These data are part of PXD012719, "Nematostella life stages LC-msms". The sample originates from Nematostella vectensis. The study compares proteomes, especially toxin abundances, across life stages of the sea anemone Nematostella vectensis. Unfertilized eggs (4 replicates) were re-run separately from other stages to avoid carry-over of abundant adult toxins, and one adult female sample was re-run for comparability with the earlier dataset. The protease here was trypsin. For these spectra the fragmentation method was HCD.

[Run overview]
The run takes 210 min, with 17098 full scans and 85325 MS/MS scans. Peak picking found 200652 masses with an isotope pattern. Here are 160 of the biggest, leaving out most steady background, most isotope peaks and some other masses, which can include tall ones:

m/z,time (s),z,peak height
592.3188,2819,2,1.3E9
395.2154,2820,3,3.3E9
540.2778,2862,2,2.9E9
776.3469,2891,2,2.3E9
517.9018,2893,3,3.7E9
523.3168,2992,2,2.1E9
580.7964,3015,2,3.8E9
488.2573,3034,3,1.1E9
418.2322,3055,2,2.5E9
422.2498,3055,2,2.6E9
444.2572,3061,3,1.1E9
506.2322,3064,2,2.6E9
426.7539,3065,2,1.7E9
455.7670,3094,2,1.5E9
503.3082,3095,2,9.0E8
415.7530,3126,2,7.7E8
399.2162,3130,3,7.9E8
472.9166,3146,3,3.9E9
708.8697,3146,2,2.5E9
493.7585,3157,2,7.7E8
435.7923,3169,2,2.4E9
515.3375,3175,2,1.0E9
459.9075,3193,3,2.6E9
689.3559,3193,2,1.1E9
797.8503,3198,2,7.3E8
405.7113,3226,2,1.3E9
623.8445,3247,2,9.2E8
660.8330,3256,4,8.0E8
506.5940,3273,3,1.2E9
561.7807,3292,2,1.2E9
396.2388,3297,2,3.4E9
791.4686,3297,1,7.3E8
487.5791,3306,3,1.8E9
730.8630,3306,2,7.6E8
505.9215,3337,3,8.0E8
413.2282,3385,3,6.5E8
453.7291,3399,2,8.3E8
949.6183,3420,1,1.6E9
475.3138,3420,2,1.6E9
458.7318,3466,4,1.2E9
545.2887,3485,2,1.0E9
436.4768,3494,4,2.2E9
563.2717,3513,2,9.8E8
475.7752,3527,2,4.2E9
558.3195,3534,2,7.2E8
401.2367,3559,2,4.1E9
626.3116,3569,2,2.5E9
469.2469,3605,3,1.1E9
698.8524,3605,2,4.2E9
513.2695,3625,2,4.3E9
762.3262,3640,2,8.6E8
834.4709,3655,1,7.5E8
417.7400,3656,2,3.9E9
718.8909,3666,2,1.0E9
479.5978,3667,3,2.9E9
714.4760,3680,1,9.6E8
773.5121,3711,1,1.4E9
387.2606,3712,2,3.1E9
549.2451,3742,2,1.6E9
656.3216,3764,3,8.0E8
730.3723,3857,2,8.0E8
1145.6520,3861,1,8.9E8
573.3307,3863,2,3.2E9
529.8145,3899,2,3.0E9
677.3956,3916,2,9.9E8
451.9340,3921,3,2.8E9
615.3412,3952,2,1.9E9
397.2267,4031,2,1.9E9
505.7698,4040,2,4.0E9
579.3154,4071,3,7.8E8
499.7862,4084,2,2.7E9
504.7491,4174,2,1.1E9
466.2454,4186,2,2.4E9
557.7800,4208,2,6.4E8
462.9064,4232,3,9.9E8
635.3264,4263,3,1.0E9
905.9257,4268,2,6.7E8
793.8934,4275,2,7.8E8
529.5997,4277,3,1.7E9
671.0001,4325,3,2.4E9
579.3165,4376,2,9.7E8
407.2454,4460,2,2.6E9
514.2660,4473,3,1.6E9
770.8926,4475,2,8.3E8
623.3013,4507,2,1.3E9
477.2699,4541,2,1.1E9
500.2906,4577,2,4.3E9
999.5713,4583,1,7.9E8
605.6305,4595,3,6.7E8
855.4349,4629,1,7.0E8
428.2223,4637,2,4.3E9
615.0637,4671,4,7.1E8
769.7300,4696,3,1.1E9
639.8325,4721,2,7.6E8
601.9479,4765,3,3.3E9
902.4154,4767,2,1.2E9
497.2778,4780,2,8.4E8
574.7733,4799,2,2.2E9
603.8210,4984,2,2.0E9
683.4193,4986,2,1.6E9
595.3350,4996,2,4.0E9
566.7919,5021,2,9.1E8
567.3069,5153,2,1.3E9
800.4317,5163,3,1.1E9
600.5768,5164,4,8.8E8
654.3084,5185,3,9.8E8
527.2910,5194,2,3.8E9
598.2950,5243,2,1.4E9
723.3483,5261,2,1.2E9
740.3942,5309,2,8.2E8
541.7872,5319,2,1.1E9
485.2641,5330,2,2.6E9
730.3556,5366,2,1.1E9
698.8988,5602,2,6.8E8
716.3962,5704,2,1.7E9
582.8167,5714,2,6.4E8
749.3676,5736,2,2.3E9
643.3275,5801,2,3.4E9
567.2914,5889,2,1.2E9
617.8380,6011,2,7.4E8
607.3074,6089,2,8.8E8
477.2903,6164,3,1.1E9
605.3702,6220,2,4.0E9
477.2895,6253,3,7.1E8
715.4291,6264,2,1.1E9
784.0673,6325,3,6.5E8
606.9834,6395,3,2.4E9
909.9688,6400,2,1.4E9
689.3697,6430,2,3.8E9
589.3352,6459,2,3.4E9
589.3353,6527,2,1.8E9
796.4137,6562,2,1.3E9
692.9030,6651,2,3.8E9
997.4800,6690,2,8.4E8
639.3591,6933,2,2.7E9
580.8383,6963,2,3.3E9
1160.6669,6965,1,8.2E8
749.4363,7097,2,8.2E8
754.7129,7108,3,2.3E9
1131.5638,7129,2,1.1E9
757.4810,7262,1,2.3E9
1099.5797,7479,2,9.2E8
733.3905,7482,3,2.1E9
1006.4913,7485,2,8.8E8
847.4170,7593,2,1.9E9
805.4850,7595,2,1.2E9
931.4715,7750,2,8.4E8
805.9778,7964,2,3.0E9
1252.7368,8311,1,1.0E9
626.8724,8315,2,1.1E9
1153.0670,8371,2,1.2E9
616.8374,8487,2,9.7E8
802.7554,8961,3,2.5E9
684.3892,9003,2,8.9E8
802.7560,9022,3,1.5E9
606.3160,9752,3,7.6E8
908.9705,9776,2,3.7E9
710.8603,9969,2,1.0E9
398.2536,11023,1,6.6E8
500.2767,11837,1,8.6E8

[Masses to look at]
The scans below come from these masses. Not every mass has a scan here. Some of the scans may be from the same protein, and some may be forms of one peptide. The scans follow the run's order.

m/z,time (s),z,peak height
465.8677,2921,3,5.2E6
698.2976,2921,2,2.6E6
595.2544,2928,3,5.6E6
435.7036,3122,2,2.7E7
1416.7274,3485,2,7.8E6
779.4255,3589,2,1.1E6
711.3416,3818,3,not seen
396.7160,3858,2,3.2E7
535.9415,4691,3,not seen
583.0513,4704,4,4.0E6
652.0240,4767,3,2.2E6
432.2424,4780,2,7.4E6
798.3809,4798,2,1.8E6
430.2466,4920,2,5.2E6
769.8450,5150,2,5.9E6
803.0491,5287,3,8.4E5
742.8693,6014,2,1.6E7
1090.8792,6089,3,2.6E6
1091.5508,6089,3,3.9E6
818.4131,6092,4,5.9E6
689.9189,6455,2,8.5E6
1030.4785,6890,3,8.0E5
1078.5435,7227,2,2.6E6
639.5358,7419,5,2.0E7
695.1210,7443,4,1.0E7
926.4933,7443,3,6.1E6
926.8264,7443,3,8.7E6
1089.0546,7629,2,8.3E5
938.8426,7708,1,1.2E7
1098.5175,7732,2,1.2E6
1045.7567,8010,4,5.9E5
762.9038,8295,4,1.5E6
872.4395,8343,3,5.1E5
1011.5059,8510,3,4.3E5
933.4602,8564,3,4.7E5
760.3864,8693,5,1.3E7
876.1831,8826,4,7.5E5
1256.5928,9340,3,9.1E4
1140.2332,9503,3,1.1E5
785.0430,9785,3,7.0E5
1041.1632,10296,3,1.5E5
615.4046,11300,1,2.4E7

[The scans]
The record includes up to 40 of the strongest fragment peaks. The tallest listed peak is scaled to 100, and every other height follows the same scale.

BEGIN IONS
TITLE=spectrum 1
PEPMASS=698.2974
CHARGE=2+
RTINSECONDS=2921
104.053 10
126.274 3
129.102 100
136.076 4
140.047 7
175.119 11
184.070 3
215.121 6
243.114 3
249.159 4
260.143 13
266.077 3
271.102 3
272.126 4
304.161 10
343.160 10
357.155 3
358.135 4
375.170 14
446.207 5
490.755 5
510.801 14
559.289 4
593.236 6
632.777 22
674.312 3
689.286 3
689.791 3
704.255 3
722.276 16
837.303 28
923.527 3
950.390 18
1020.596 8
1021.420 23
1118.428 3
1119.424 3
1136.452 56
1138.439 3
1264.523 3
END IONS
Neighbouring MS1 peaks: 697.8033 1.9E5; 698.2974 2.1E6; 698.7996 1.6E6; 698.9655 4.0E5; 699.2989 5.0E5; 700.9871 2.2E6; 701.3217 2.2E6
Fragment ions: 175.119 = y_1; 304.161 = y_2; 593.236 = y_4; 722.276 = y_5; 837.303 = y_6; 950.390 = y_7; 1021.420 = y_8; 1136.452 = y_9; 632.777 = y_10^2; 260.143 = b_2; 375.170 = b_3; 446.207 = b_4; 559.289 = b_5; 674.312 = b_6; 1119.424 = y_9-NH3; 243.114 = b_2-NH3; 357.155 = b_3-H2O; 689.286 = p-H2O^2; 104.053 = imm M; 689.791 = p-H2O^2 iso1
Candidate: MKDALDEC(+57.02)EER (99%)

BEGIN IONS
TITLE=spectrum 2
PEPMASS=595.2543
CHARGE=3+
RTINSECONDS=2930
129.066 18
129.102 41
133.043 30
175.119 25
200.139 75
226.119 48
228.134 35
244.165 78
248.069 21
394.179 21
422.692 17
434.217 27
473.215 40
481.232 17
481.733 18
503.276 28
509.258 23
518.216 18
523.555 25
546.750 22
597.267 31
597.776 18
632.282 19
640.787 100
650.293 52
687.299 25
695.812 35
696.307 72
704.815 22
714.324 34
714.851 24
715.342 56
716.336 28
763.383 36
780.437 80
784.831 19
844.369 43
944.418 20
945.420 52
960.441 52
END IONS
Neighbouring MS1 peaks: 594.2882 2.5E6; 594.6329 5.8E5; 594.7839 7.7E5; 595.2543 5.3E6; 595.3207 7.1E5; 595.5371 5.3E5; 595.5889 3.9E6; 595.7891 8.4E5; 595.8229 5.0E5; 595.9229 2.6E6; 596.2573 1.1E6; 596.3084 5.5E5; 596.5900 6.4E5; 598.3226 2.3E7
Fragment ions: 175.119 = y_1; 434.217 = y_3; 650.293 = y_5; 394.179 = y_6^2; 844.369 = y_7; 422.692 = y_7^2; 945.420 = y_8; 473.215 = y_8^2; 546.750 = y_9^2; 597.267 = y_10^2; 640.787 = y_11^2; 704.815 = y_12^2; 784.831 = y_13^2; 523.555 = y_13^3; 129.066 = b_2; 632.282 = y_5-H2O; 695.812 = y_12-H2O^2; 696.307 = y_12-NH3^2; 248.069 = SC(+57.02) internal; 133.043 = imm C(cam)
Candidate: AGSC(+57.02)QSTFTGHTDC(+57.02)VR (99%)

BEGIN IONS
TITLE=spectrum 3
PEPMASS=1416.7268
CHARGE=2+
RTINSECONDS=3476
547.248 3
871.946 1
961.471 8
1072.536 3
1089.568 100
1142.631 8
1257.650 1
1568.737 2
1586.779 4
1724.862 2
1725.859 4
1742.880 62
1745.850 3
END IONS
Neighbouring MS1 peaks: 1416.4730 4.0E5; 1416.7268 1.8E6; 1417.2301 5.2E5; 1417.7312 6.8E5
Fragment ions: 1089.568 = y_8; 1257.650 = b_11; 1742.880 = b_16; 871.946 = b_16^2; 1072.536 = y_8-NH3; 1724.862 = b_16-H2O; 1725.859 = b_16-NH3
Candidate: VKNNLNPDFSKAISVDYYFELVQK with an M+1 precursor (45%); or VKNNLNPDFSKAISVDYYFELVQ(+0.98)K (5%); or something else (50%)

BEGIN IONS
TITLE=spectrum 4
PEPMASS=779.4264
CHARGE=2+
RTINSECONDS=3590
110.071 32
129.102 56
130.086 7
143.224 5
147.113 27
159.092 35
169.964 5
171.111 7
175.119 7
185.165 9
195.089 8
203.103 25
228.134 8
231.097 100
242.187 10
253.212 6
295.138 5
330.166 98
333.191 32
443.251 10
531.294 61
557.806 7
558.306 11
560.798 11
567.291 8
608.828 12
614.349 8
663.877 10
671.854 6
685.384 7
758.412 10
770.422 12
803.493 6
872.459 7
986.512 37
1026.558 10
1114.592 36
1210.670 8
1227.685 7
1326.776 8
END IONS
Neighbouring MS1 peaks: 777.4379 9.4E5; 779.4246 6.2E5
Fragment ions: 147.113 = y_1; 333.191 = y_2; 531.294 = y_4; 758.412 = y_6; 872.459 = y_7; 986.512 = y_8; 1114.592 = y_9; 557.806 = y_9^2; 1227.685 = y_10; 614.349 = y_10^2; 1326.776 = y_11; 663.877 = y_11^2; 231.097 = b_2; 330.166 = b_3; 443.251 = b_4; 685.384 = b_6; 1026.558 = b_9; 129.102 = y_1-H2O; 130.086 = y_1-NH3; 1210.670 = y_10-NH3; 203.103 = a_2; 770.422 = p-NH3^2; 228.134 = NL internal; 242.187 = IK internal; 159.092 = imm W; 558.306 = y_9^2 iso1
Candidate: TEVIKNNLNPTWK with an M+1 precursor (99%)

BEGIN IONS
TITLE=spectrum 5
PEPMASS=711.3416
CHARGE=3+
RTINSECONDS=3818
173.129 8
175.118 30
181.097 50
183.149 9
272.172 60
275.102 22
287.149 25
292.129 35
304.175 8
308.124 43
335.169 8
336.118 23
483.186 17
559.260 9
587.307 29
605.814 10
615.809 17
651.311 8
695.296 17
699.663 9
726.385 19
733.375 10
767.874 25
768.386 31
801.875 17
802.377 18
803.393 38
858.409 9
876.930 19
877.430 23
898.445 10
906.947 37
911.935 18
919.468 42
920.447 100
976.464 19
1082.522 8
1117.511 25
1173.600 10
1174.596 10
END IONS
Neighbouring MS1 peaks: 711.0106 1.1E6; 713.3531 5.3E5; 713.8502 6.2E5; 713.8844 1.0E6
Fragment ions: 175.118 = y_1; 767.874 = y_12^2; 803.393 = y_13^2; 876.930 = y_14^2; 920.447 = y_15^2; 292.129 = b_2; 1173.600 = y_9-NH3; 587.307 = y_9-NH3^2; 911.935 = y_15-NH3^2; 275.102 = b_2-NH3; 877.430 = y_14^2 iso1; 1174.596 = y_9-NH3 iso1
Candidate: YQSFASQEEMEKEIQKR with an M+1 precursor (90%)

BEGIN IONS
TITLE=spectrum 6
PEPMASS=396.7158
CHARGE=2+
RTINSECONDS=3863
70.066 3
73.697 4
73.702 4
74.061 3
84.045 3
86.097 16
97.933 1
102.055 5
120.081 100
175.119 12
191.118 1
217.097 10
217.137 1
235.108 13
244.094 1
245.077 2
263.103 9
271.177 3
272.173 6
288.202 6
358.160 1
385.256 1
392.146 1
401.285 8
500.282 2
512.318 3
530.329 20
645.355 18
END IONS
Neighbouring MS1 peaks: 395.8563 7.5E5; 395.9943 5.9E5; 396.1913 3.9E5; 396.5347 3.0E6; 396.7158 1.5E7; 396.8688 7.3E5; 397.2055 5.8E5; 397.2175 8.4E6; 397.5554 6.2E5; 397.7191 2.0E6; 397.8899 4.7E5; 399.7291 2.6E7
Fragment ions: -
Candidate: unidentified

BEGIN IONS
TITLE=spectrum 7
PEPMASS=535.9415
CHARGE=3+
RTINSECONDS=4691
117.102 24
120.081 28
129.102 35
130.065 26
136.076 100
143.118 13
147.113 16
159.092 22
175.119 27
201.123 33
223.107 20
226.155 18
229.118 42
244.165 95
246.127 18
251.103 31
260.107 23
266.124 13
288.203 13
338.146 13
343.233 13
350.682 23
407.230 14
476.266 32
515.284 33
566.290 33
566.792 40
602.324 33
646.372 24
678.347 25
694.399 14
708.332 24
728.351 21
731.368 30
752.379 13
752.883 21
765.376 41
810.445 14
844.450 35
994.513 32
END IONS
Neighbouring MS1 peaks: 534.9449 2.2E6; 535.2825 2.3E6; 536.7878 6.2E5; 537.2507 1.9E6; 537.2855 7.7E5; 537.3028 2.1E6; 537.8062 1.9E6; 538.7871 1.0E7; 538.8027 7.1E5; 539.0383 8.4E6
Fragment ions: 147.113 = y_1; 244.165 = y_2; 343.233 = y_3; 515.284 = y_5; 678.347 = y_6; 765.376 = y_7; 728.351 = b_5; 129.102 = y_1-H2O; 226.155 = y_2-H2O; 136.076 = imm Y; 159.092 = imm W
Candidate: LYHQWLSYGDVPK (99%)

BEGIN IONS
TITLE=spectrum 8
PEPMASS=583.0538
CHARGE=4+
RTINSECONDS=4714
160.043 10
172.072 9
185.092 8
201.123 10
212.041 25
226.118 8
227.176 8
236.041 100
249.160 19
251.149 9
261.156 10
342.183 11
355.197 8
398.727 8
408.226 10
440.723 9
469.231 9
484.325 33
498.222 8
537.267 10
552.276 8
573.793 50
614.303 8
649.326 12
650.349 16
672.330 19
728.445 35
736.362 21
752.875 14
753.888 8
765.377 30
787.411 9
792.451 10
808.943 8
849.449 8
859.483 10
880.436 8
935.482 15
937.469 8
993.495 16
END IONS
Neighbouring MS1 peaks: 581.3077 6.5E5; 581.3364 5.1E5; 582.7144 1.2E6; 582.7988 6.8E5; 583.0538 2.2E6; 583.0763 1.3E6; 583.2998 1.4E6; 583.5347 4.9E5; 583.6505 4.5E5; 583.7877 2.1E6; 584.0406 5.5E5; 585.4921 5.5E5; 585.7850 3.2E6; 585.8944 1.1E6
Fragment ions: 484.325 = y_4; 728.445 = y_6; 859.483 = y_7; 752.875 = y_13^2; 614.303 = b_5
Candidate: SKHNFPIGDESEKMPFPVIR with an M+1 precursor (90%)

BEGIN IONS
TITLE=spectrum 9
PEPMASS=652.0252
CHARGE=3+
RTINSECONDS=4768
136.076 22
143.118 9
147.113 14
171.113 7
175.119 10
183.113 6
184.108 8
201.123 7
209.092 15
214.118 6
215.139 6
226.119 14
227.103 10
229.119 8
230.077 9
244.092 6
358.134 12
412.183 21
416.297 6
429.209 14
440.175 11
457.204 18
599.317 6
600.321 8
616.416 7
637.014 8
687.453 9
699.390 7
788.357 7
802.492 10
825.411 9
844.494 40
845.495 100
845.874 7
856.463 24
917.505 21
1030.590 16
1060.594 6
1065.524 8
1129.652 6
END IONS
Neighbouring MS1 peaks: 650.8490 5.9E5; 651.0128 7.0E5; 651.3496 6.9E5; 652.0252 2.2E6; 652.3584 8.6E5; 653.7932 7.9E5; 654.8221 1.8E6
Fragment ions: 175.119 = y_1; 416.297 = y_3; 616.416 = y_5; 687.453 = y_6; 917.505 = y_8; 1030.590 = y_9; 1129.652 = y_10; 856.463 = y_15^2; 825.411 = b_7; 226.119 = b_2-NH3
Candidate: NKPEINEVLDDASIIKR (99%)

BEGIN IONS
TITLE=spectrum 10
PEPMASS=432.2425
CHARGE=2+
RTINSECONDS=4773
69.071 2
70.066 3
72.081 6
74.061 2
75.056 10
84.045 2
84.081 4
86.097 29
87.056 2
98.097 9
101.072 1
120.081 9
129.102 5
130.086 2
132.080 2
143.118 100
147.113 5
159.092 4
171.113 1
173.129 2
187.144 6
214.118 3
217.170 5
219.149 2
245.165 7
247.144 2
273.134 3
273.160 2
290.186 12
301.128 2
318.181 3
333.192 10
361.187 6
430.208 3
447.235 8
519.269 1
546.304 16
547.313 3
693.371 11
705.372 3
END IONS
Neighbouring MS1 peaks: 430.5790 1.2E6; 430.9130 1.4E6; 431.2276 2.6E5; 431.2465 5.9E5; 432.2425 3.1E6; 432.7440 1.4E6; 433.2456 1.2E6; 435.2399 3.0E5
Fragment ions: -
Candidate: none found

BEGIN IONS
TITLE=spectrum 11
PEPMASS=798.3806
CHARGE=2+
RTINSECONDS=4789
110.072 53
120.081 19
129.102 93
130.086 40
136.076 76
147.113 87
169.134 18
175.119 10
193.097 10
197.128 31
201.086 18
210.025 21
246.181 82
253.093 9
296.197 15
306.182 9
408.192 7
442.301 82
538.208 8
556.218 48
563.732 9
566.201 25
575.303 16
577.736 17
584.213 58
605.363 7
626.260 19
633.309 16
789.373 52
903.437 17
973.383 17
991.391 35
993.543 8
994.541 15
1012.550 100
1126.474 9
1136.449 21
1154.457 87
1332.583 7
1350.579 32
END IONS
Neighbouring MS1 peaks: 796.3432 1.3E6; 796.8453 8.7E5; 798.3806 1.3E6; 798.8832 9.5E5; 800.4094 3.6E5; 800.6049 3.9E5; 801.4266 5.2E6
Fragment ions: 147.113 = y_1; 246.181 = y_2; 442.301 = y_4; 605.363 = y_5; 1012.550 = y_8; 575.303 = y_9^2; 201.086 = b_2; 584.213 = b_5; 991.391 = b_8; 1154.457 = b_9; 577.736 = b_9^2; 626.260 = b_10^2; 1350.579 = b_11; 129.102 = y_1-H2O; 130.086 = y_1-NH3; 566.201 = b_5-H2O; 973.383 = b_8-H2O; 1136.449 = b_9-H2O; 1332.583 = b_11-H2O; 556.218 = a_5; 789.373 = p-H2O^2; 169.134 = PV-CO internal; 197.128 = PV internal; 253.093 = DH internal; 296.197 = PVV internal; 408.192 = PYF internal; 110.072 = imm H; 120.081 = imm F; 136.076 = imm Y
Candidate: EAMDHPYFYPVVK (99%)

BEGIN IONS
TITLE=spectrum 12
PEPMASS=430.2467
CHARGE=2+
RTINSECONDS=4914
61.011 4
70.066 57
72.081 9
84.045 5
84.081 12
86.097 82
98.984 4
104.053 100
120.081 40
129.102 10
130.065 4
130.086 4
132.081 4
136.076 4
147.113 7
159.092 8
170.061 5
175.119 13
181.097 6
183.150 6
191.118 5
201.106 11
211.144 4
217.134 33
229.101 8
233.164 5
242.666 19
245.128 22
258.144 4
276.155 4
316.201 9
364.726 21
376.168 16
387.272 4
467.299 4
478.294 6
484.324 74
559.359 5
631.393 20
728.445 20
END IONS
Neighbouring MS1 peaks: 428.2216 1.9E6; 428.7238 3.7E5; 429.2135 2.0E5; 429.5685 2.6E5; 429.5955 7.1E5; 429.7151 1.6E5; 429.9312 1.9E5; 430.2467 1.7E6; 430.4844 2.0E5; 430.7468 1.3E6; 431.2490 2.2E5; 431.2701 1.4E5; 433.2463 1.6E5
Fragment ions: 175.119 = y_1; 387.272 = y_3; 484.324 = y_4; 242.666 = y_4^2; 631.393 = y_5; 316.201 = y_5^2; 728.445 = y_6; 364.726 = y_6^2; 229.101 = b_2; 376.168 = b_3; 467.299 = y_4-NH3; 201.106 = a_2; 217.134 = PF-CO internal; 245.128 = PF internal; 70.066 = imm P; 72.081 = imm V; 86.097 = imm L/I; 104.053 = imm M; 120.081 = imm F
Candidate: MPFPVIR (99%)

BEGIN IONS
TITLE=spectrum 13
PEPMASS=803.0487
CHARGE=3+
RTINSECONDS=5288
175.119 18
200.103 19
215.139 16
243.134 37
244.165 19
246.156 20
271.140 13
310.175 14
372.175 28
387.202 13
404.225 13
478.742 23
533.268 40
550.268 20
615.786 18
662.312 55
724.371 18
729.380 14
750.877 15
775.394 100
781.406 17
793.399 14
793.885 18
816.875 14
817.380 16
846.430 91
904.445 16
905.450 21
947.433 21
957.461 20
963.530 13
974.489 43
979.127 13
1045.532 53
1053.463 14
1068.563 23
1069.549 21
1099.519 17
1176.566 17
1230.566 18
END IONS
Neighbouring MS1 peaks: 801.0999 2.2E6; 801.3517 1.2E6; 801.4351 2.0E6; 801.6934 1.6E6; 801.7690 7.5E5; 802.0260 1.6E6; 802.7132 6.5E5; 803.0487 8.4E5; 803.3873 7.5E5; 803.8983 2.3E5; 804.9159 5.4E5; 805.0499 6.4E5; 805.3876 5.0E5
Fragment ions: 175.119 = y_1; 404.225 = y_3; 533.268 = y_4; 662.312 = y_5; 775.394 = y_6; 846.430 = y_7; 974.489 = y_8; 1045.532 = y_9; 1176.566 = y_10; 243.134 = b_2; 372.175 = b_3; 1099.519 = b_9; 550.268 = b_9^2; 1230.566 = b_10; 615.786 = b_10^2; 387.202 = y_3-NH3; 957.461 = y_8-NH3; 478.742 = y_8-H2O^2; 215.139 = a_2; 200.103 = AQ internal; 271.140 = AQA internal
Candidate: IEELKNENEMMAQALEEQTR with an M+1 precursor (99%)

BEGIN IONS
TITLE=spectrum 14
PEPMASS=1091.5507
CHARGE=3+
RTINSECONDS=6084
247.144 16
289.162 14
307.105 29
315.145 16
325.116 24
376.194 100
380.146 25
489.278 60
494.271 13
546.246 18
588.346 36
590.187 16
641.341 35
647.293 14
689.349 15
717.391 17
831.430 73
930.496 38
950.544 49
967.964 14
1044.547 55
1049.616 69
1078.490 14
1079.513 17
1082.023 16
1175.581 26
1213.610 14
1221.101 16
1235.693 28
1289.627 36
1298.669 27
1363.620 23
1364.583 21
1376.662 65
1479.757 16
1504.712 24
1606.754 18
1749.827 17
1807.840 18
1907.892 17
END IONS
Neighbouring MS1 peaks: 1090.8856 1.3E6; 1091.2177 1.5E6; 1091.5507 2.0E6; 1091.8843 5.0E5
Fragment ions: 289.162 = y_2; 376.194 = y_3; 489.278 = y_4; 588.346 = y_5; 717.391 = y_6; 831.430 = y_7; 930.496 = y_8; 1044.547 = y_9; 1175.581 = y_10; 1289.627 = y_11; 1376.662 = y_12; 1504.712 = y_13; 1749.827 = y_16; 1907.892 = y_18; 494.271 = b_4; 641.341 = b_5; 950.544 = b_8; 1049.616 = b_9; 1235.693 = b_10; 315.145 = WQ internal
Candidate: LKDHFPLVVWQTGSGTQSNMNVNEVISNR with an M+2 precursor (95%)

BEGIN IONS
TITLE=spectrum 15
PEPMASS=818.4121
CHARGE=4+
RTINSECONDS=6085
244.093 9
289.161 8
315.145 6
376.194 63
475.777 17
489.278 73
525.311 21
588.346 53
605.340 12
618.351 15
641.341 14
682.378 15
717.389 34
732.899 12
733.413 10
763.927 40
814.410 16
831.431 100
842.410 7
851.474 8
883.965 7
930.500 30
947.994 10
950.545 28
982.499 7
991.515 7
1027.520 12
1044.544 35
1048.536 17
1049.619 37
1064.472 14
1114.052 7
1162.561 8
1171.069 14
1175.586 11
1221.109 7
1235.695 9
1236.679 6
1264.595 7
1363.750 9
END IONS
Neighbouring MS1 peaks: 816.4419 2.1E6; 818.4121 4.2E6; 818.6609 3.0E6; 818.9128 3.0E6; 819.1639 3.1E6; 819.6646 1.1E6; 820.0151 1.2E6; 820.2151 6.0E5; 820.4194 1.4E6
Fragment ions: 289.161 = y_2; 376.194 = y_3; 489.278 = y_4; 588.346 = y_5; 717.389 = y_6; 831.431 = y_7; 930.500 = y_8; 1044.544 = y_9; 1175.586 = y_10; 641.341 = b_5; 851.474 = b_7; 950.545 = b_8; 475.777 = b_8^2; 1049.619 = b_9; 525.311 = b_9^2; 1235.695 = b_10; 618.351 = b_10^2; 1363.750 = b_11; 682.378 = b_11^2; 732.899 = b_12^2; 883.965 = b_16^2; 947.994 = b_17^2; 991.515 = b_18^2; 1048.536 = b_19^2; 1114.052 = b_20^2; 1171.069 = b_21^2; 814.410 = y_7-NH3; 1027.520 = y_9-NH3; 982.499 = b_18-H2O^2; 1162.561 = b_21-NH3^2; 244.093 = NE internal; 315.145 = WQ internal
Candidate: LKDHFPLVVWQTGSGTQSNMNVNEVISNR (99%)

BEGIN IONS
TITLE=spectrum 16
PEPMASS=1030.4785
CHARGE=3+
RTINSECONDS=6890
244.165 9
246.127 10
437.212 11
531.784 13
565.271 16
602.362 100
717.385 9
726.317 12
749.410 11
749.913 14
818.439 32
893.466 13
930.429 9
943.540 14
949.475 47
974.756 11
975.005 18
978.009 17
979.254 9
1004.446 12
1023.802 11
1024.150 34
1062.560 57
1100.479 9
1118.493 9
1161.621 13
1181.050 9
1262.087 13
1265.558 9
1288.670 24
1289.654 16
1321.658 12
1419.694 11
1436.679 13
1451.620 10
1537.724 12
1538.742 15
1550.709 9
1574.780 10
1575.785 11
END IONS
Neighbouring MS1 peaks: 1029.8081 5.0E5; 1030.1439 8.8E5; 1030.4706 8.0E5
Fragment ions: 602.362 = y_5; 717.385 = y_6; 818.439 = y_7; 949.475 = y_8; 1062.560 = y_9; 531.784 = y_9^2; 1161.621 = y_10; 1321.658 = y_11; 1436.679 = y_12; 1537.724 = y_13; 1262.087 = y_21^2; 437.212 = b_4; 565.271 = b_5; 1004.446 = b_8; 1118.493 = b_9; 1265.558 = b_10; 1451.620 = b_12; 726.317 = b_12^2; 1550.709 = b_13; 1100.479 = b_9-H2O; 1023.802 = p-H2O^3; 1024.150 = p-NH3^3
Candidate: EGLHQYFENFGEVTDC(+57.02)VLMTDPTTKR with an M+2 precursor (99%)

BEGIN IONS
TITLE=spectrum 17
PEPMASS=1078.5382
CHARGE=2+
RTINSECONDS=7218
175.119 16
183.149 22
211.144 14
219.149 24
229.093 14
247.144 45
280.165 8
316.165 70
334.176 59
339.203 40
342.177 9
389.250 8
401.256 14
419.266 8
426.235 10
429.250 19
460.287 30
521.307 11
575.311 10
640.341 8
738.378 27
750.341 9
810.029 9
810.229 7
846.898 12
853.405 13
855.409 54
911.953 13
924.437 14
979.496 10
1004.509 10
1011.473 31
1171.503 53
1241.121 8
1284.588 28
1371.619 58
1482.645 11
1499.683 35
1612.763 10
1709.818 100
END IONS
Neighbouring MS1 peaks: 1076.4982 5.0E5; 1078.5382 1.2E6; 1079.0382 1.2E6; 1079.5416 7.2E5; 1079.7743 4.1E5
Fragment ions: 175.119 = y_1; 389.250 = y_3; 460.287 = y_4; 575.311 = y_5; 738.378 = y_6; 853.405 = y_7; 924.437 = y_8; 1011.473 = y_9; 1171.503 = y_10; 1284.588 = y_11; 1371.619 = y_12; 1499.683 = y_13; 750.341 = y_13^2; 1612.763 = y_14; 1709.818 = y_15; 855.409 = y_15^2; 911.953 = y_16^2; 247.144 = b_2; 334.176 = b_3; 1482.645 = y_13-NH3; 846.898 = y_15-NH3^2; 316.165 = b_3-H2O; 429.250 = b_4-H2O; 219.149 = a_2; 183.149 = LP-CO internal; 211.144 = LP internal; 339.203 = PIQ internal; 426.235 = PIQS internal
Candidate: VFSLPIQSLC(+57.02)SADYDATIR (99%)

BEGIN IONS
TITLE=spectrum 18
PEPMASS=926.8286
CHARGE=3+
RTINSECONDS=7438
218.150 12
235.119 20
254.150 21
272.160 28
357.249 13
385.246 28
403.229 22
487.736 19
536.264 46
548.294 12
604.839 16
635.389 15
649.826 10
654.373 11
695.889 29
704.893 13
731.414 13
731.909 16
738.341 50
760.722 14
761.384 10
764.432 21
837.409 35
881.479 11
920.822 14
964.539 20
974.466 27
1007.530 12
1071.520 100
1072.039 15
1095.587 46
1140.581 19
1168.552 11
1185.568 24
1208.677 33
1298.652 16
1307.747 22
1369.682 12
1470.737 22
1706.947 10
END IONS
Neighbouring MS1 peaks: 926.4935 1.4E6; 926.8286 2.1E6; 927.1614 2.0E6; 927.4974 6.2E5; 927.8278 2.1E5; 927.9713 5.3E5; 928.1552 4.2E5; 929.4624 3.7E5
Fragment ions: 218.150 = y_2; 403.229 = y_4; 738.341 = y_7; 837.409 = y_8; 974.466 = y_9; 487.736 = y_9^2; 1071.520 = y_10; 536.264 = y_10^2; 1185.568 = y_11; 1298.652 = y_12; 649.826 = y_12^2; 1369.682 = y_13; 1470.737 = y_14; 1007.530 = y_19^2; 1072.039 = y_20^2; 1140.581 = y_21^2; 272.160 = b_3; 385.246 = b_4; 635.389 = b_6; 764.432 = b_7; 964.539 = b_9; 1095.587 = b_10; 548.294 = b_10^2; 1208.677 = b_11; 604.839 = b_11^2; 1307.747 = b_12; 654.373 = b_12^2; 704.893 = b_13^2; 1706.947 = b_16; 1168.552 = y_11-NH3; 254.150 = b_3-H2O; 695.889 = b_13-H2O^2; 731.414 = b_14-H2O^2; 357.249 = a_4; 920.822 = p-NH3^3; 235.119 = PH internal; 731.909 = b_14-H2O^2 iso1
Candidate: ISALLHESLMLVTALNPHVGYDNAAK with an M+1 precursor (99%)

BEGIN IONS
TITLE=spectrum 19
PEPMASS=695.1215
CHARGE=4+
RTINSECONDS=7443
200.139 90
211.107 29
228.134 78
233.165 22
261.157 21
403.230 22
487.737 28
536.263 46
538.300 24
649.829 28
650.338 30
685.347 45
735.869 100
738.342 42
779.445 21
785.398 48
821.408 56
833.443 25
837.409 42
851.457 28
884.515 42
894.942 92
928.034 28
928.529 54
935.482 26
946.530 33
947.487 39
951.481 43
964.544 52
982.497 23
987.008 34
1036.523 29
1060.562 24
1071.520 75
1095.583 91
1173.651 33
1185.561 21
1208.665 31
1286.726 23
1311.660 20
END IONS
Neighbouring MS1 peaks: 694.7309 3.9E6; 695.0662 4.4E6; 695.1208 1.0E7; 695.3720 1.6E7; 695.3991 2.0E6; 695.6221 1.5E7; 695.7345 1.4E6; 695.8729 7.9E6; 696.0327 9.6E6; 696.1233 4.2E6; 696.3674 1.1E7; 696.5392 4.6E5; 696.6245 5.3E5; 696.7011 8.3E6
Fragment ions: 403.230 = y_4; 738.342 = y_7; 837.409 = y_8; 487.737 = y_9^2; 1071.520 = y_10; 536.263 = y_10^2; 1185.561 = y_11; 649.829 = y_12^2; 685.347 = y_13^2; 735.869 = y_14^2; 785.398 = y_15^2; 851.457 = b_8; 964.544 = b_9; 1095.583 = b_10; 1208.665 = b_11; 200.139 = y_2-H2O; 833.443 = b_8-H2O; 946.530 = b_9-H2O; 228.134 = LN internal
Candidate: ISALLHESLMLVTALNPHVGYDNAAK (99%)

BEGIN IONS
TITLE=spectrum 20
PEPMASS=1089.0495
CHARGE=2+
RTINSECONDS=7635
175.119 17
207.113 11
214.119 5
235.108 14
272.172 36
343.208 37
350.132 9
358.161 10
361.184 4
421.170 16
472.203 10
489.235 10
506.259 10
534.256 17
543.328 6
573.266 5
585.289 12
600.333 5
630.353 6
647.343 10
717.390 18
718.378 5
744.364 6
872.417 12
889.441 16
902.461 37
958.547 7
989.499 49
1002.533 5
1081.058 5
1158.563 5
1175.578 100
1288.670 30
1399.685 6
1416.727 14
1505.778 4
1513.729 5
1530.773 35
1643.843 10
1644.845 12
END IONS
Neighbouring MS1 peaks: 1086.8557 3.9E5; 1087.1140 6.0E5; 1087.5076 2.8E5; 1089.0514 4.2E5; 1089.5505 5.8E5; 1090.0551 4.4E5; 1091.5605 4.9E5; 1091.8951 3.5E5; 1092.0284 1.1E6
Fragment ions: 175.119 = y_1; 272.172 = y_2; 343.208 = y_3; 543.328 = y_5; 630.353 = y_6; 717.390 = y_7; 902.461 = y_9; 989.499 = y_10; 1175.578 = y_11; 1288.670 = y_12; 1416.727 = y_13; 1530.773 = y_14; 1643.843 = y_15; 235.108 = b_2; 421.170 = b_4; 534.256 = b_5; 647.343 = b_6; 889.441 = b_8; 1002.533 = b_9; 1158.563 = y_11-NH3; 1399.685 = y_13-NH3; 1513.729 = y_14-NH3; 744.364 = b_7-NH3; 872.417 = b_8-NH3; 207.113 = a_2; 506.259 = a_5; 350.132 = YAD internal; 1644.845 = y_15 iso1
Candidate: AYADLLNQIWSGQSSSIAPR (99%)

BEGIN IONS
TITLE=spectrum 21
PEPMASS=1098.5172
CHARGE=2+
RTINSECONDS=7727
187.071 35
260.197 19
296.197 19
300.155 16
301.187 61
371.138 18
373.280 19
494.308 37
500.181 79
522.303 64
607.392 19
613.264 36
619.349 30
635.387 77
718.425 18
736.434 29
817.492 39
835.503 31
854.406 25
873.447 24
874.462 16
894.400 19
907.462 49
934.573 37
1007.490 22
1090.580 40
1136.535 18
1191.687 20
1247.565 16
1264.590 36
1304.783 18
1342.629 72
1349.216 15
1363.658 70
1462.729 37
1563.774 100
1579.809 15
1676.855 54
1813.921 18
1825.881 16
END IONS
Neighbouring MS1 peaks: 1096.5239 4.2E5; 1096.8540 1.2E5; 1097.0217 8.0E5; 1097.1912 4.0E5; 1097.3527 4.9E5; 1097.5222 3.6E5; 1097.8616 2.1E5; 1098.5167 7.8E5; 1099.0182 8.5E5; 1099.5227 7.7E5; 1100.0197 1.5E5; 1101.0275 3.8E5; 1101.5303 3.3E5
Fragment ions: 301.187 = y_3; 873.447 = y_9; 1342.629 = y_13; 371.138 = b_4; 500.181 = b_5; 613.264 = b_6; 854.406 = b_8; 300.155 = LGE internal
Candidate: C(+39.99)GLGELQLPENEPGSSIMPGK (35%); or something else (65%)

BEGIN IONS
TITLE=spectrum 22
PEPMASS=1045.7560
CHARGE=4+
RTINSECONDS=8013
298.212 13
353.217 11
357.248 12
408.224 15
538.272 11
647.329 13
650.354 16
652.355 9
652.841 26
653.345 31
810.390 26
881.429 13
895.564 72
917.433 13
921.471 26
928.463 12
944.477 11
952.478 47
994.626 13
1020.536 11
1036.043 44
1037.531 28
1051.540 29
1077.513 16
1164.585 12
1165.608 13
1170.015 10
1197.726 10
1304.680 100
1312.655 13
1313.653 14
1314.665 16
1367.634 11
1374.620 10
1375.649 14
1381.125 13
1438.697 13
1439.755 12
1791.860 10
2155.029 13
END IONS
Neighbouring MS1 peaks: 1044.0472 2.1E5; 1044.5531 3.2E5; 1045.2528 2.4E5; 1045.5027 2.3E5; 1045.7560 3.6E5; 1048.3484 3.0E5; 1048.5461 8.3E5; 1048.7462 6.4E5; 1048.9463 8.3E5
Fragment ions: 647.329 = y_5; 810.390 = y_6; 881.429 = y_7; 952.478 = y_8; 1051.540 = y_9; 1304.680 = y_12; 652.841 = y_12^2; 1020.536 = b_9; 928.463 = b_16^2; 2155.029 = b_19; 1381.125 = b_24^2; 353.217 = PGVV internal; 653.345 = y_12^2 iso1
Candidate: IPPNFQVSHEFALNFNPSN(+0.98)PYC(+57.02)EGIPGVVAAYQAC(+57.02)IR with an M+2 precursor (55%); or IPPNFQVSHEFALNFNPSNPYC(+57.02)EGIPGVVAAYQAC(+57.02)IR with an M+3 precursor (15%); or IPPNFQVSHEFALN(+0.98)FNPSNPYC(+57.02)EGIPGVVAAYQAC(+57.02)IR with an M+2 precursor (10%); or IPPNFQVSHEFALNFN(+0.98)PSNPYC(+57.02)EGIPGVVAAYQAC(+57.02)IR with an M+2 precursor (10%); or something else (10%)

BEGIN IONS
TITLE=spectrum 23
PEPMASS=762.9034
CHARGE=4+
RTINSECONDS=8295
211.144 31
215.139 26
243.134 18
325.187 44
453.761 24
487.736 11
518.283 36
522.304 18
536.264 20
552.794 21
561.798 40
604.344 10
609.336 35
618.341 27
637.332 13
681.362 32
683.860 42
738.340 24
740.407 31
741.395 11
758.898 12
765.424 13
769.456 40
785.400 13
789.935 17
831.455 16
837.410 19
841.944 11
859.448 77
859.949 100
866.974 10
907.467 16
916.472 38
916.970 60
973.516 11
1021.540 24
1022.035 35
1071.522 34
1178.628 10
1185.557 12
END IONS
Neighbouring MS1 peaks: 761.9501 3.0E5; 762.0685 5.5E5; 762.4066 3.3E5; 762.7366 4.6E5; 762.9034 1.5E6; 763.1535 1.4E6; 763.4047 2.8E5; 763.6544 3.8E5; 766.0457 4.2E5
Against scan 19, the neutral mass is about 271.13 Da heavier. Shared peaks include that scan's y_7, y_8, y_9^2, y_10, y_10^2, y_11 and y_15^2.
Fragment ions: 738.340 = y_7; 837.410 = y_8; 487.736 = y_9^2; 1071.522 = y_10; 536.264 = y_10^2; 1185.557 = y_11; 785.400 = y_15^2; 841.944 = y_16^2; 907.467 = y_17^2; 769.456 = b_7; 453.761 = b_8^2; 518.283 = b_9^2; 561.798 = b_10^2; 618.341 = b_11^2; 683.860 = b_12^2; 740.407 = b_13^2; 789.935 = b_14^2; 552.794 = b_10-H2O^2; 609.336 = b_11-H2O^2; 831.455 = b_15-H2O^2; 866.974 = b_16-H2O^2; 325.187 = LNP internal
Candidate: DRISALLHESLMLVTALNPHVGYDNAAK (90%)
Further peaks fit a co-eluting peptide: LEPLNPVDLDNWIKDYALR (3+, m/z 762.07): 243.134 = b_2; 522.304 = y_4; 637.332 = y_5; 765.424 = y_6; 1178.628 = y_9

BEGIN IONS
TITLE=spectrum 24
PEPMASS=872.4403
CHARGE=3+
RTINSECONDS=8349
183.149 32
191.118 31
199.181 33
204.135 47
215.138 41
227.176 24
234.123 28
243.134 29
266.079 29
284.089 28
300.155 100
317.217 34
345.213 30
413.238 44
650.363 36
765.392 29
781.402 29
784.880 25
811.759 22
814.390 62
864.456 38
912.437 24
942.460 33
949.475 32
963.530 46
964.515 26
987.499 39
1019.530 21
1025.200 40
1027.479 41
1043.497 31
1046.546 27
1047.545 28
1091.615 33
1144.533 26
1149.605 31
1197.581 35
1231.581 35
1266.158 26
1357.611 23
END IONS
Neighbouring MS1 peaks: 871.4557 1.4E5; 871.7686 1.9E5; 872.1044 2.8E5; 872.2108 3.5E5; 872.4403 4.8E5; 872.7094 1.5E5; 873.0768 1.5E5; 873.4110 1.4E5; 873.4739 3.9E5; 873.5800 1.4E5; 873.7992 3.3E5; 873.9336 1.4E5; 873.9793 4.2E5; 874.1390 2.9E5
Fragment ions: 204.135 = y_2; 317.217 = y_3; 781.402 = y_7; 912.437 = y_8; 1027.479 = y_9; 1197.581 = y_11; 1357.611 = y_12; 1046.546 = b_9; 1047.545 = b_9 iso1
Candidate: DKIDTLVNFPLC(+57.02)GLDMSDYVIGK with an M+2 precursor (90%)

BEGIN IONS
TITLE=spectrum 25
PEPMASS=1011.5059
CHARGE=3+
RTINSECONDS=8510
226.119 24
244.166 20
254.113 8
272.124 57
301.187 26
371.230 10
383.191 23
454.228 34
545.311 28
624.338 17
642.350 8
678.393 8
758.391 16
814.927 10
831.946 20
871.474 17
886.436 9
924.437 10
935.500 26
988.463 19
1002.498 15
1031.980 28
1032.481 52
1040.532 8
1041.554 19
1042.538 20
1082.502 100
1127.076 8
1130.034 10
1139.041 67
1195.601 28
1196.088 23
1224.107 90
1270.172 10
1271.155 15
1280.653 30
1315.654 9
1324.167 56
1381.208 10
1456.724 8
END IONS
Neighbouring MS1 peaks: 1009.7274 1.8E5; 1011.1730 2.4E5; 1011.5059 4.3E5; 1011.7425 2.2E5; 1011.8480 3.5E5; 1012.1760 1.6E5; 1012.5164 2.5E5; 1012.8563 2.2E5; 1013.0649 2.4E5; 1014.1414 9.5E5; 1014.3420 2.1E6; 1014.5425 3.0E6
Fragment ions: 244.166 = y_2; 301.187 = y_3; 545.311 = y_5; 886.436 = y_8; 1042.538 = y_9; 1456.724 = y_12; 988.463 = y_16^2; 1031.980 = y_17^2; 1082.502 = y_18^2; 1139.041 = y_19^2; 1195.601 = y_20^2; 1224.107 = y_21^2; 1280.653 = y_22^2; 1324.167 = y_23^2; 272.124 = b_3; 642.350 = b_7; 1130.034 = y_19-H2O^2; 1315.654 = y_23-NH3^2; 254.113 = b_3-H2O; 454.228 = b_5-H2O; 624.338 = b_7-H2O; 371.230 = ISLG internal; 1032.481 = y_17^2 iso1
Candidate: EAAISLGLLTSEQFDEWVRPEDMLGPK with an M+1 precursor (99%)

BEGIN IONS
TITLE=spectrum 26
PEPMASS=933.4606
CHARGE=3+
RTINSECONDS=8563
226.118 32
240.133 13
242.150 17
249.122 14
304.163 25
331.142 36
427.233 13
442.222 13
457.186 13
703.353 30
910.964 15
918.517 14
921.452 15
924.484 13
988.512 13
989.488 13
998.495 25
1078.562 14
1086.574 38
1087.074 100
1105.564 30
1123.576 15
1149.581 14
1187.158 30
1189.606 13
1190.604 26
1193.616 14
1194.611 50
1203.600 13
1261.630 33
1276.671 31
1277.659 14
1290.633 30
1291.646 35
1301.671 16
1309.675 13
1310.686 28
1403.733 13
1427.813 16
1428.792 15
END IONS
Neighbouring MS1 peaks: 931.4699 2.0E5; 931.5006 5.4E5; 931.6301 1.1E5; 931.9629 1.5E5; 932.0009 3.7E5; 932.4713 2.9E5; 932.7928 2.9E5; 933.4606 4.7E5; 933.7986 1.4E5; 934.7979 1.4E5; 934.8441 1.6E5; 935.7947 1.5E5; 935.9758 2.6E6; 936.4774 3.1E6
Fragment ions: -
Candidate: not identified

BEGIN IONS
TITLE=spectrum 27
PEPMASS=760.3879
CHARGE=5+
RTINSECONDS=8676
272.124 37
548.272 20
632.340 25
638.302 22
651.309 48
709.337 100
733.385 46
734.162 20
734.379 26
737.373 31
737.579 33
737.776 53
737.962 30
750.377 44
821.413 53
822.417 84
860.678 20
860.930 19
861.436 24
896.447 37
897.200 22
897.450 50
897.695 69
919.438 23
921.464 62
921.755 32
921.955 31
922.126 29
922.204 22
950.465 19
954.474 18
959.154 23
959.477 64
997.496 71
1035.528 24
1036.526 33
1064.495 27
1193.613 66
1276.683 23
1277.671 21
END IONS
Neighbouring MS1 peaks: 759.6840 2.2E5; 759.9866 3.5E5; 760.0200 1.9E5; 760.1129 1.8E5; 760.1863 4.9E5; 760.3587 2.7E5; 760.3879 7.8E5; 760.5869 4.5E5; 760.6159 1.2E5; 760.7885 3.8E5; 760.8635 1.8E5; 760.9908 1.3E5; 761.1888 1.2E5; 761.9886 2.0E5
Fragment ions: 638.302 = y_5; 709.337 = y_6; 822.417 = y_7; 1035.528 = y_9; 1276.683 = y_12; 1036.526 = y_19^2; 737.373 = y_34^5; 959.154 = b_27^3; 750.377 = b_14-NH3^2; 737.579 = y_34^5 iso1; 737.776 = y_34^5 iso2
Candidate: LPFTSNPNKFEGLAAHDAMVELHGALNVIAC(+57.02)SLMK with an M+2 precursor (55%); or something else (45%)

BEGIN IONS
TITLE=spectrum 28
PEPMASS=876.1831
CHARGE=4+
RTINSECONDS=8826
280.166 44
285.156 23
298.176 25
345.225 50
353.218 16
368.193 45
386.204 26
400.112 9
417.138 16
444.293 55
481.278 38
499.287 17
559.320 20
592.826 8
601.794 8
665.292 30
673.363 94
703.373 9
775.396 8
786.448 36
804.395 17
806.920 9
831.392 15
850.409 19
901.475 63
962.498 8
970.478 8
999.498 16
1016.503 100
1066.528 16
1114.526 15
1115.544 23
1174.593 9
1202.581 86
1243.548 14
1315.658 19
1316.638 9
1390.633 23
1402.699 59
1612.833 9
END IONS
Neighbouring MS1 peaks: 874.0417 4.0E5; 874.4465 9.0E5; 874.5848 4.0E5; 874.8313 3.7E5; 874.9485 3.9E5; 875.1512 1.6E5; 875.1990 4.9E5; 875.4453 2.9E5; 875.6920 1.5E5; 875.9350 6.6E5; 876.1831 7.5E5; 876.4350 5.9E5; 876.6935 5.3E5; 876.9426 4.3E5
Fragment ions: -
Candidate: unassigned

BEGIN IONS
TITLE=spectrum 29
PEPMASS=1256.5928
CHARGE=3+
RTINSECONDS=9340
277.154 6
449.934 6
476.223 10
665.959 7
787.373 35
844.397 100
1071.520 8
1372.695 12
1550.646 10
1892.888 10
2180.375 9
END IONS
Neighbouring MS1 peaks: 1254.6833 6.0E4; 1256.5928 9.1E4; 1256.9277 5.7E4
Fragment ions: 476.223 = y_3; 787.373 = y_6; 844.397 = y_7; 1071.520 = y_9; 1892.888 = y_17; 277.154 = b_2; 1550.646 = b_12
Candidate: LYVYQYC(+57.02)STDAWPLLGVSSNEFTNIGPVDWDR with an M+2 precursor (60%); or something else (40%)

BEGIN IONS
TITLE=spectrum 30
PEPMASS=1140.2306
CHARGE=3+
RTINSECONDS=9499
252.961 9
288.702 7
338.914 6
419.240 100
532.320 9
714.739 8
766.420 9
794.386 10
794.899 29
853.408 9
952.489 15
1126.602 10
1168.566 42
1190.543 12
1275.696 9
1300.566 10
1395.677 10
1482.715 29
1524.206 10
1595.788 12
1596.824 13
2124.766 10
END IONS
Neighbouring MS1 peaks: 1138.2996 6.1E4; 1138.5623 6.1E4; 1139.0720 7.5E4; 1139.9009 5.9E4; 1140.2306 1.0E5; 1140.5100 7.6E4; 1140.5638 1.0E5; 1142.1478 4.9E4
Fragment ions: 419.240 = y_3; 532.320 = y_4; 766.420 = y_6; 952.489 = y_8; 1168.566 = y_10; 1395.677 = y_12; 1482.715 = y_13; 1595.788 = y_14; 853.408 = b_16-H2O^2
Candidate: FKEGC(+57.02)NINSSLMALGTVISNLSEGESFIPFR with an M+1 precursor (65%); or FKEGC(+57.02)NIN(+0.98)SSLMALGTVISNLSEGESFIPFR (10%); or FKEGC(+57.02)N(+0.98)INSSLMALGTVISNLSEGESFIPFR (10%)

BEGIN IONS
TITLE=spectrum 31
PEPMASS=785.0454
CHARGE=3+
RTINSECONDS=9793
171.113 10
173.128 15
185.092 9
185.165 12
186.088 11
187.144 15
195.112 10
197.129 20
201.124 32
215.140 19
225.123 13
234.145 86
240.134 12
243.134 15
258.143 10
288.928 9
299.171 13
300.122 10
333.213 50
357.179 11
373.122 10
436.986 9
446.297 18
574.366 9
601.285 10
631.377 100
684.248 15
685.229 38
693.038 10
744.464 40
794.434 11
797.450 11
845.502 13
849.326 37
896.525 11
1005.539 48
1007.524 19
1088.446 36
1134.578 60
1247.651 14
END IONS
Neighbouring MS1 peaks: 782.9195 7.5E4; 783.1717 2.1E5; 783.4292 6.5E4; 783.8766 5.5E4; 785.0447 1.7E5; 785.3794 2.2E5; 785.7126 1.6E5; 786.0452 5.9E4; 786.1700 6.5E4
Fragment ions: 234.145 = y_2; 333.213 = y_3; 446.297 = y_4; 631.377 = y_6; 744.464 = y_7; 845.502 = y_8; 1005.539 = y_9; 1134.578 = y_10; 1247.651 = y_11; 357.179 = b_3; 849.326 = b_7; 215.140 = y_4-NH3^2; 225.123 = b_2-NH3; 684.248 = b_6-H2O; 685.229 = b_6-NH3; 1088.446 = b_10-H2O; 171.113 = LG internal; 173.128 = SI-CO internal; 186.088 = GQ internal; 201.124 = SI internal; 240.134 = LGS-H2O internal; 243.134 = IE internal; 258.143 = LGS internal; 299.171 = LGQ internal
Candidate: QLDDDDFLGSIEC(+57.02)TLGQIVSK (99%)

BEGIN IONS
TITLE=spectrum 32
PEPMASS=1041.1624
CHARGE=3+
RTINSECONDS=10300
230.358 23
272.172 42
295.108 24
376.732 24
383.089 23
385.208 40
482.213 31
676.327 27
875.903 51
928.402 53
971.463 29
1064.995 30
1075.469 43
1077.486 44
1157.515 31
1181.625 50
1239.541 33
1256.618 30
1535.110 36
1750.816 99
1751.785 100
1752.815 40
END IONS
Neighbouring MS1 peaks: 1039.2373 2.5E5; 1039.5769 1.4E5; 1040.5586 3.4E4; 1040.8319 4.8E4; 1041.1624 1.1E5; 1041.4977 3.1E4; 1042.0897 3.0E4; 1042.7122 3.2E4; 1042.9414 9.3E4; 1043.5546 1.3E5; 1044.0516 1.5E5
Fragment ions: 482.213 = y_3; 928.402 = y_7; 1075.469 = y_8; 1750.816 = y_14; 875.903 = y_14^2; 971.463 = b_9; 1157.515 = b_11; 1256.618 = b_12; 676.327 = PLSTNY internal
Candidate: TIIDDLDNAADVIPLSTNYFSMLDC(+57.02)FR with an M+2 precursor (90%)

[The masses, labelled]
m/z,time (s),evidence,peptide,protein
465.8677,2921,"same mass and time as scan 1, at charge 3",MKDALDEC(+57.02)EER,Phytanoyl-CoA dioxygenase (A7RJA0)
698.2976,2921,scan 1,MKDALDEC(+57.02)EER,Phytanoyl-CoA dioxygenase (A7RJA0)
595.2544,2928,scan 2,AGSC(+57.02)QSTFTGHTDC(+57.02)VR,Phospholipase A-2-activating protein (A7SIH5)
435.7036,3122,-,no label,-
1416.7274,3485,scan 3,VKNNLNPDFSKAISVDYYFELVQK with an M+1 precursor (only a guess),"Copine-3 (A7S9X6), if the peptide is right"
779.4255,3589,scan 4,TEVIKNNLNPTWK with an M+1 precursor,Copine-3 (A7S9X6)
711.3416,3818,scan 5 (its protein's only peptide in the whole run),YQSFASQEEMEKEIQKR with an M+1 precursor,DNA primase (A7SFT3) (rests on one peptide)
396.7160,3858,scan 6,no label,-
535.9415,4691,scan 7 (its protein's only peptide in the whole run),LYHQWLSYGDVPK,DNA primase (A7SFT3) (rests on one peptide)
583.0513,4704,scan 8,SKHNFPIGDESEKMPFPVIR with an M+1 precursor,fumarate hydratase (A7SYK1)
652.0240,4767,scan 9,NKPEINEVLDDASIIKR,Centromere-associated protein E (A7SY31)
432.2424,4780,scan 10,no label,-
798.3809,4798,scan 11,EAMDHPYFYPVVK,non-specific serine/threonine protein kinase (A7S3V6)
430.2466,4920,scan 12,MPFPVIR,fumarate hydratase (A7SYK1)
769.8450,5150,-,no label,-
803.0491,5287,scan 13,IEELKNENEMMAQALEEQTR with an M+1 precursor,Centromere-associated protein E (A7SY31)
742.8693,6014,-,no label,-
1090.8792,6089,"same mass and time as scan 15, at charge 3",LKDHFPLVVWQTGSGTQSNMNVNEVISNR,fumarate hydratase (A7SYK1)
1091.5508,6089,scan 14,LKDHFPLVVWQTGSGTQSNMNVNEVISNR with an M+2 precursor,fumarate hydratase (A7SYK1)
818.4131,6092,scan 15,LKDHFPLVVWQTGSGTQSNMNVNEVISNR,fumarate hydratase (A7SYK1)
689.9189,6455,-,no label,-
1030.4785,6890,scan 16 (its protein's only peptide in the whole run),EGLHQYFENFGEVTDC(+57.02)VLMTDPTTKR with an M+2 precursor,RRM domain-containing protein (A7SSE0) (rests on one peptide)
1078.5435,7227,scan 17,VFSLPIQSLC(+57.02)SADYDATIR,Copine-3 (A7S9X6)
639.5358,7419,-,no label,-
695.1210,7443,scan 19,ISALLHESLMLVTALNPHVGYDNAAK,fumarate hydratase (A7SYK1)
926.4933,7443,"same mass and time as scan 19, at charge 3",ISALLHESLMLVTALNPHVGYDNAAK,fumarate hydratase (A7SYK1)
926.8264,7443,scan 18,ISALLHESLMLVTALNPHVGYDNAAK with an M+1 precursor,fumarate hydratase (A7SYK1)
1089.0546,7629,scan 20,AYADLLNQIWSGQSSSIAPR,ubiquitinyl hydrolase 1 (A7RVV5)
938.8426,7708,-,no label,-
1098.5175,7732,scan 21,C(+39.99)GLGELQLPENEPGSSIMPGK (only a guess),"fumarate hydratase (A7SYK1), if the peptide is right"
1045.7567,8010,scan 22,IPPNFQVSHEFALNFNPSN(+0.98)PYC(+57.02)EGIPGVVAAYQAC(+57.02)IR with an M+2 precursor (uncertain),Copine-3 (A7S9X6)
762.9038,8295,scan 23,DRISALLHESLMLVTALNPHVGYDNAAK,fumarate hydratase (A7SYK1)
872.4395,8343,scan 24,DKIDTLVNFPLC(+57.02)GLDMSDYVIGK with an M+2 precursor,ubiquitinyl hydrolase 1 (A7RVV5)
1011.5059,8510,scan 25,EAAISLGLLTSEQFDEWVRPEDMLGPK with an M+1 precursor,fumarate hydratase (A7SYK1)
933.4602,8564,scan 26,no label,-
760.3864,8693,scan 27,LPFTSNPNKFEGLAAHDAMVELHGALNVIAC(+57.02)SLMK with an M+2 precursor (uncertain),"fumarate hydratase (A7SYK1), if the peptide is right"
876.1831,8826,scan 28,no label,-
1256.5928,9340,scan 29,LYVYQYC(+57.02)STDAWPLLGVSSNEFTNIGPVDWDR with an M+2 precursor (uncertain),"Phytanoyl-CoA dioxygenase (A7RJA0), if the peptide is right"
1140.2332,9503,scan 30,FKEGC(+57.02)NINSSLMALGTVISNLSEGESFIPFR with an M+1 precursor (uncertain),Centromere-associated protein E (A7SY31)
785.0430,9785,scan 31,QLDDDDFLGSIEC(+57.02)TLGQIVSK,Copine-3 (A7S9X6)
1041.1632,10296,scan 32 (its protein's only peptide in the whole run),TIIDDLDNAADVIPLSTNYFSMLDC(+57.02)FR with an M+2 precursor,Solute carrier family 25 member 46 (A7SSC5) (rests on one peptide)
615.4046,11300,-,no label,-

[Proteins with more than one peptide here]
- Scans 4, 17, 22 and 31: 4 peptides of Copine-3 (NEMVEDRAFT_v1g168144, A7S9X6). These scans cover residues 87-107, 177-208 and 347-383 of its 535 residues. Scan 3 may belong here too.
- Scans 5 and 7: 2 peptides of DNA primase (NEMVEDRAFT_v1g170128, A7SFT3). These scans cover residues 35-47 and 67-83 of its 415 residues.
- Scans 8, 12, 14, 15, 18, 19, 23 and 25: 6 peptides of fumarate hydratase (NEMVEDRAFT_v1g237597, A7SYK1). These scans cover residues 63-82, 120-148, 431-458 and 472-498 of its 498 residues. Scans 21 and 27 may belong here too.
- Scans 9, 13 and 30: 3 peptides of Centromere-associated protein E (NEMVEDRAFT_v1g194682, A7SY31). These scans cover residues 243-273, 320-336 and 354-373 of its 577 residues.
- Scans 20 and 24: 2 peptides of ubiquitinyl hydrolase 1 (NEMVEDRAFT_v1g241051, A7RVV5). These scans cover residues 343-362 and 841-863 of its 1018 residues.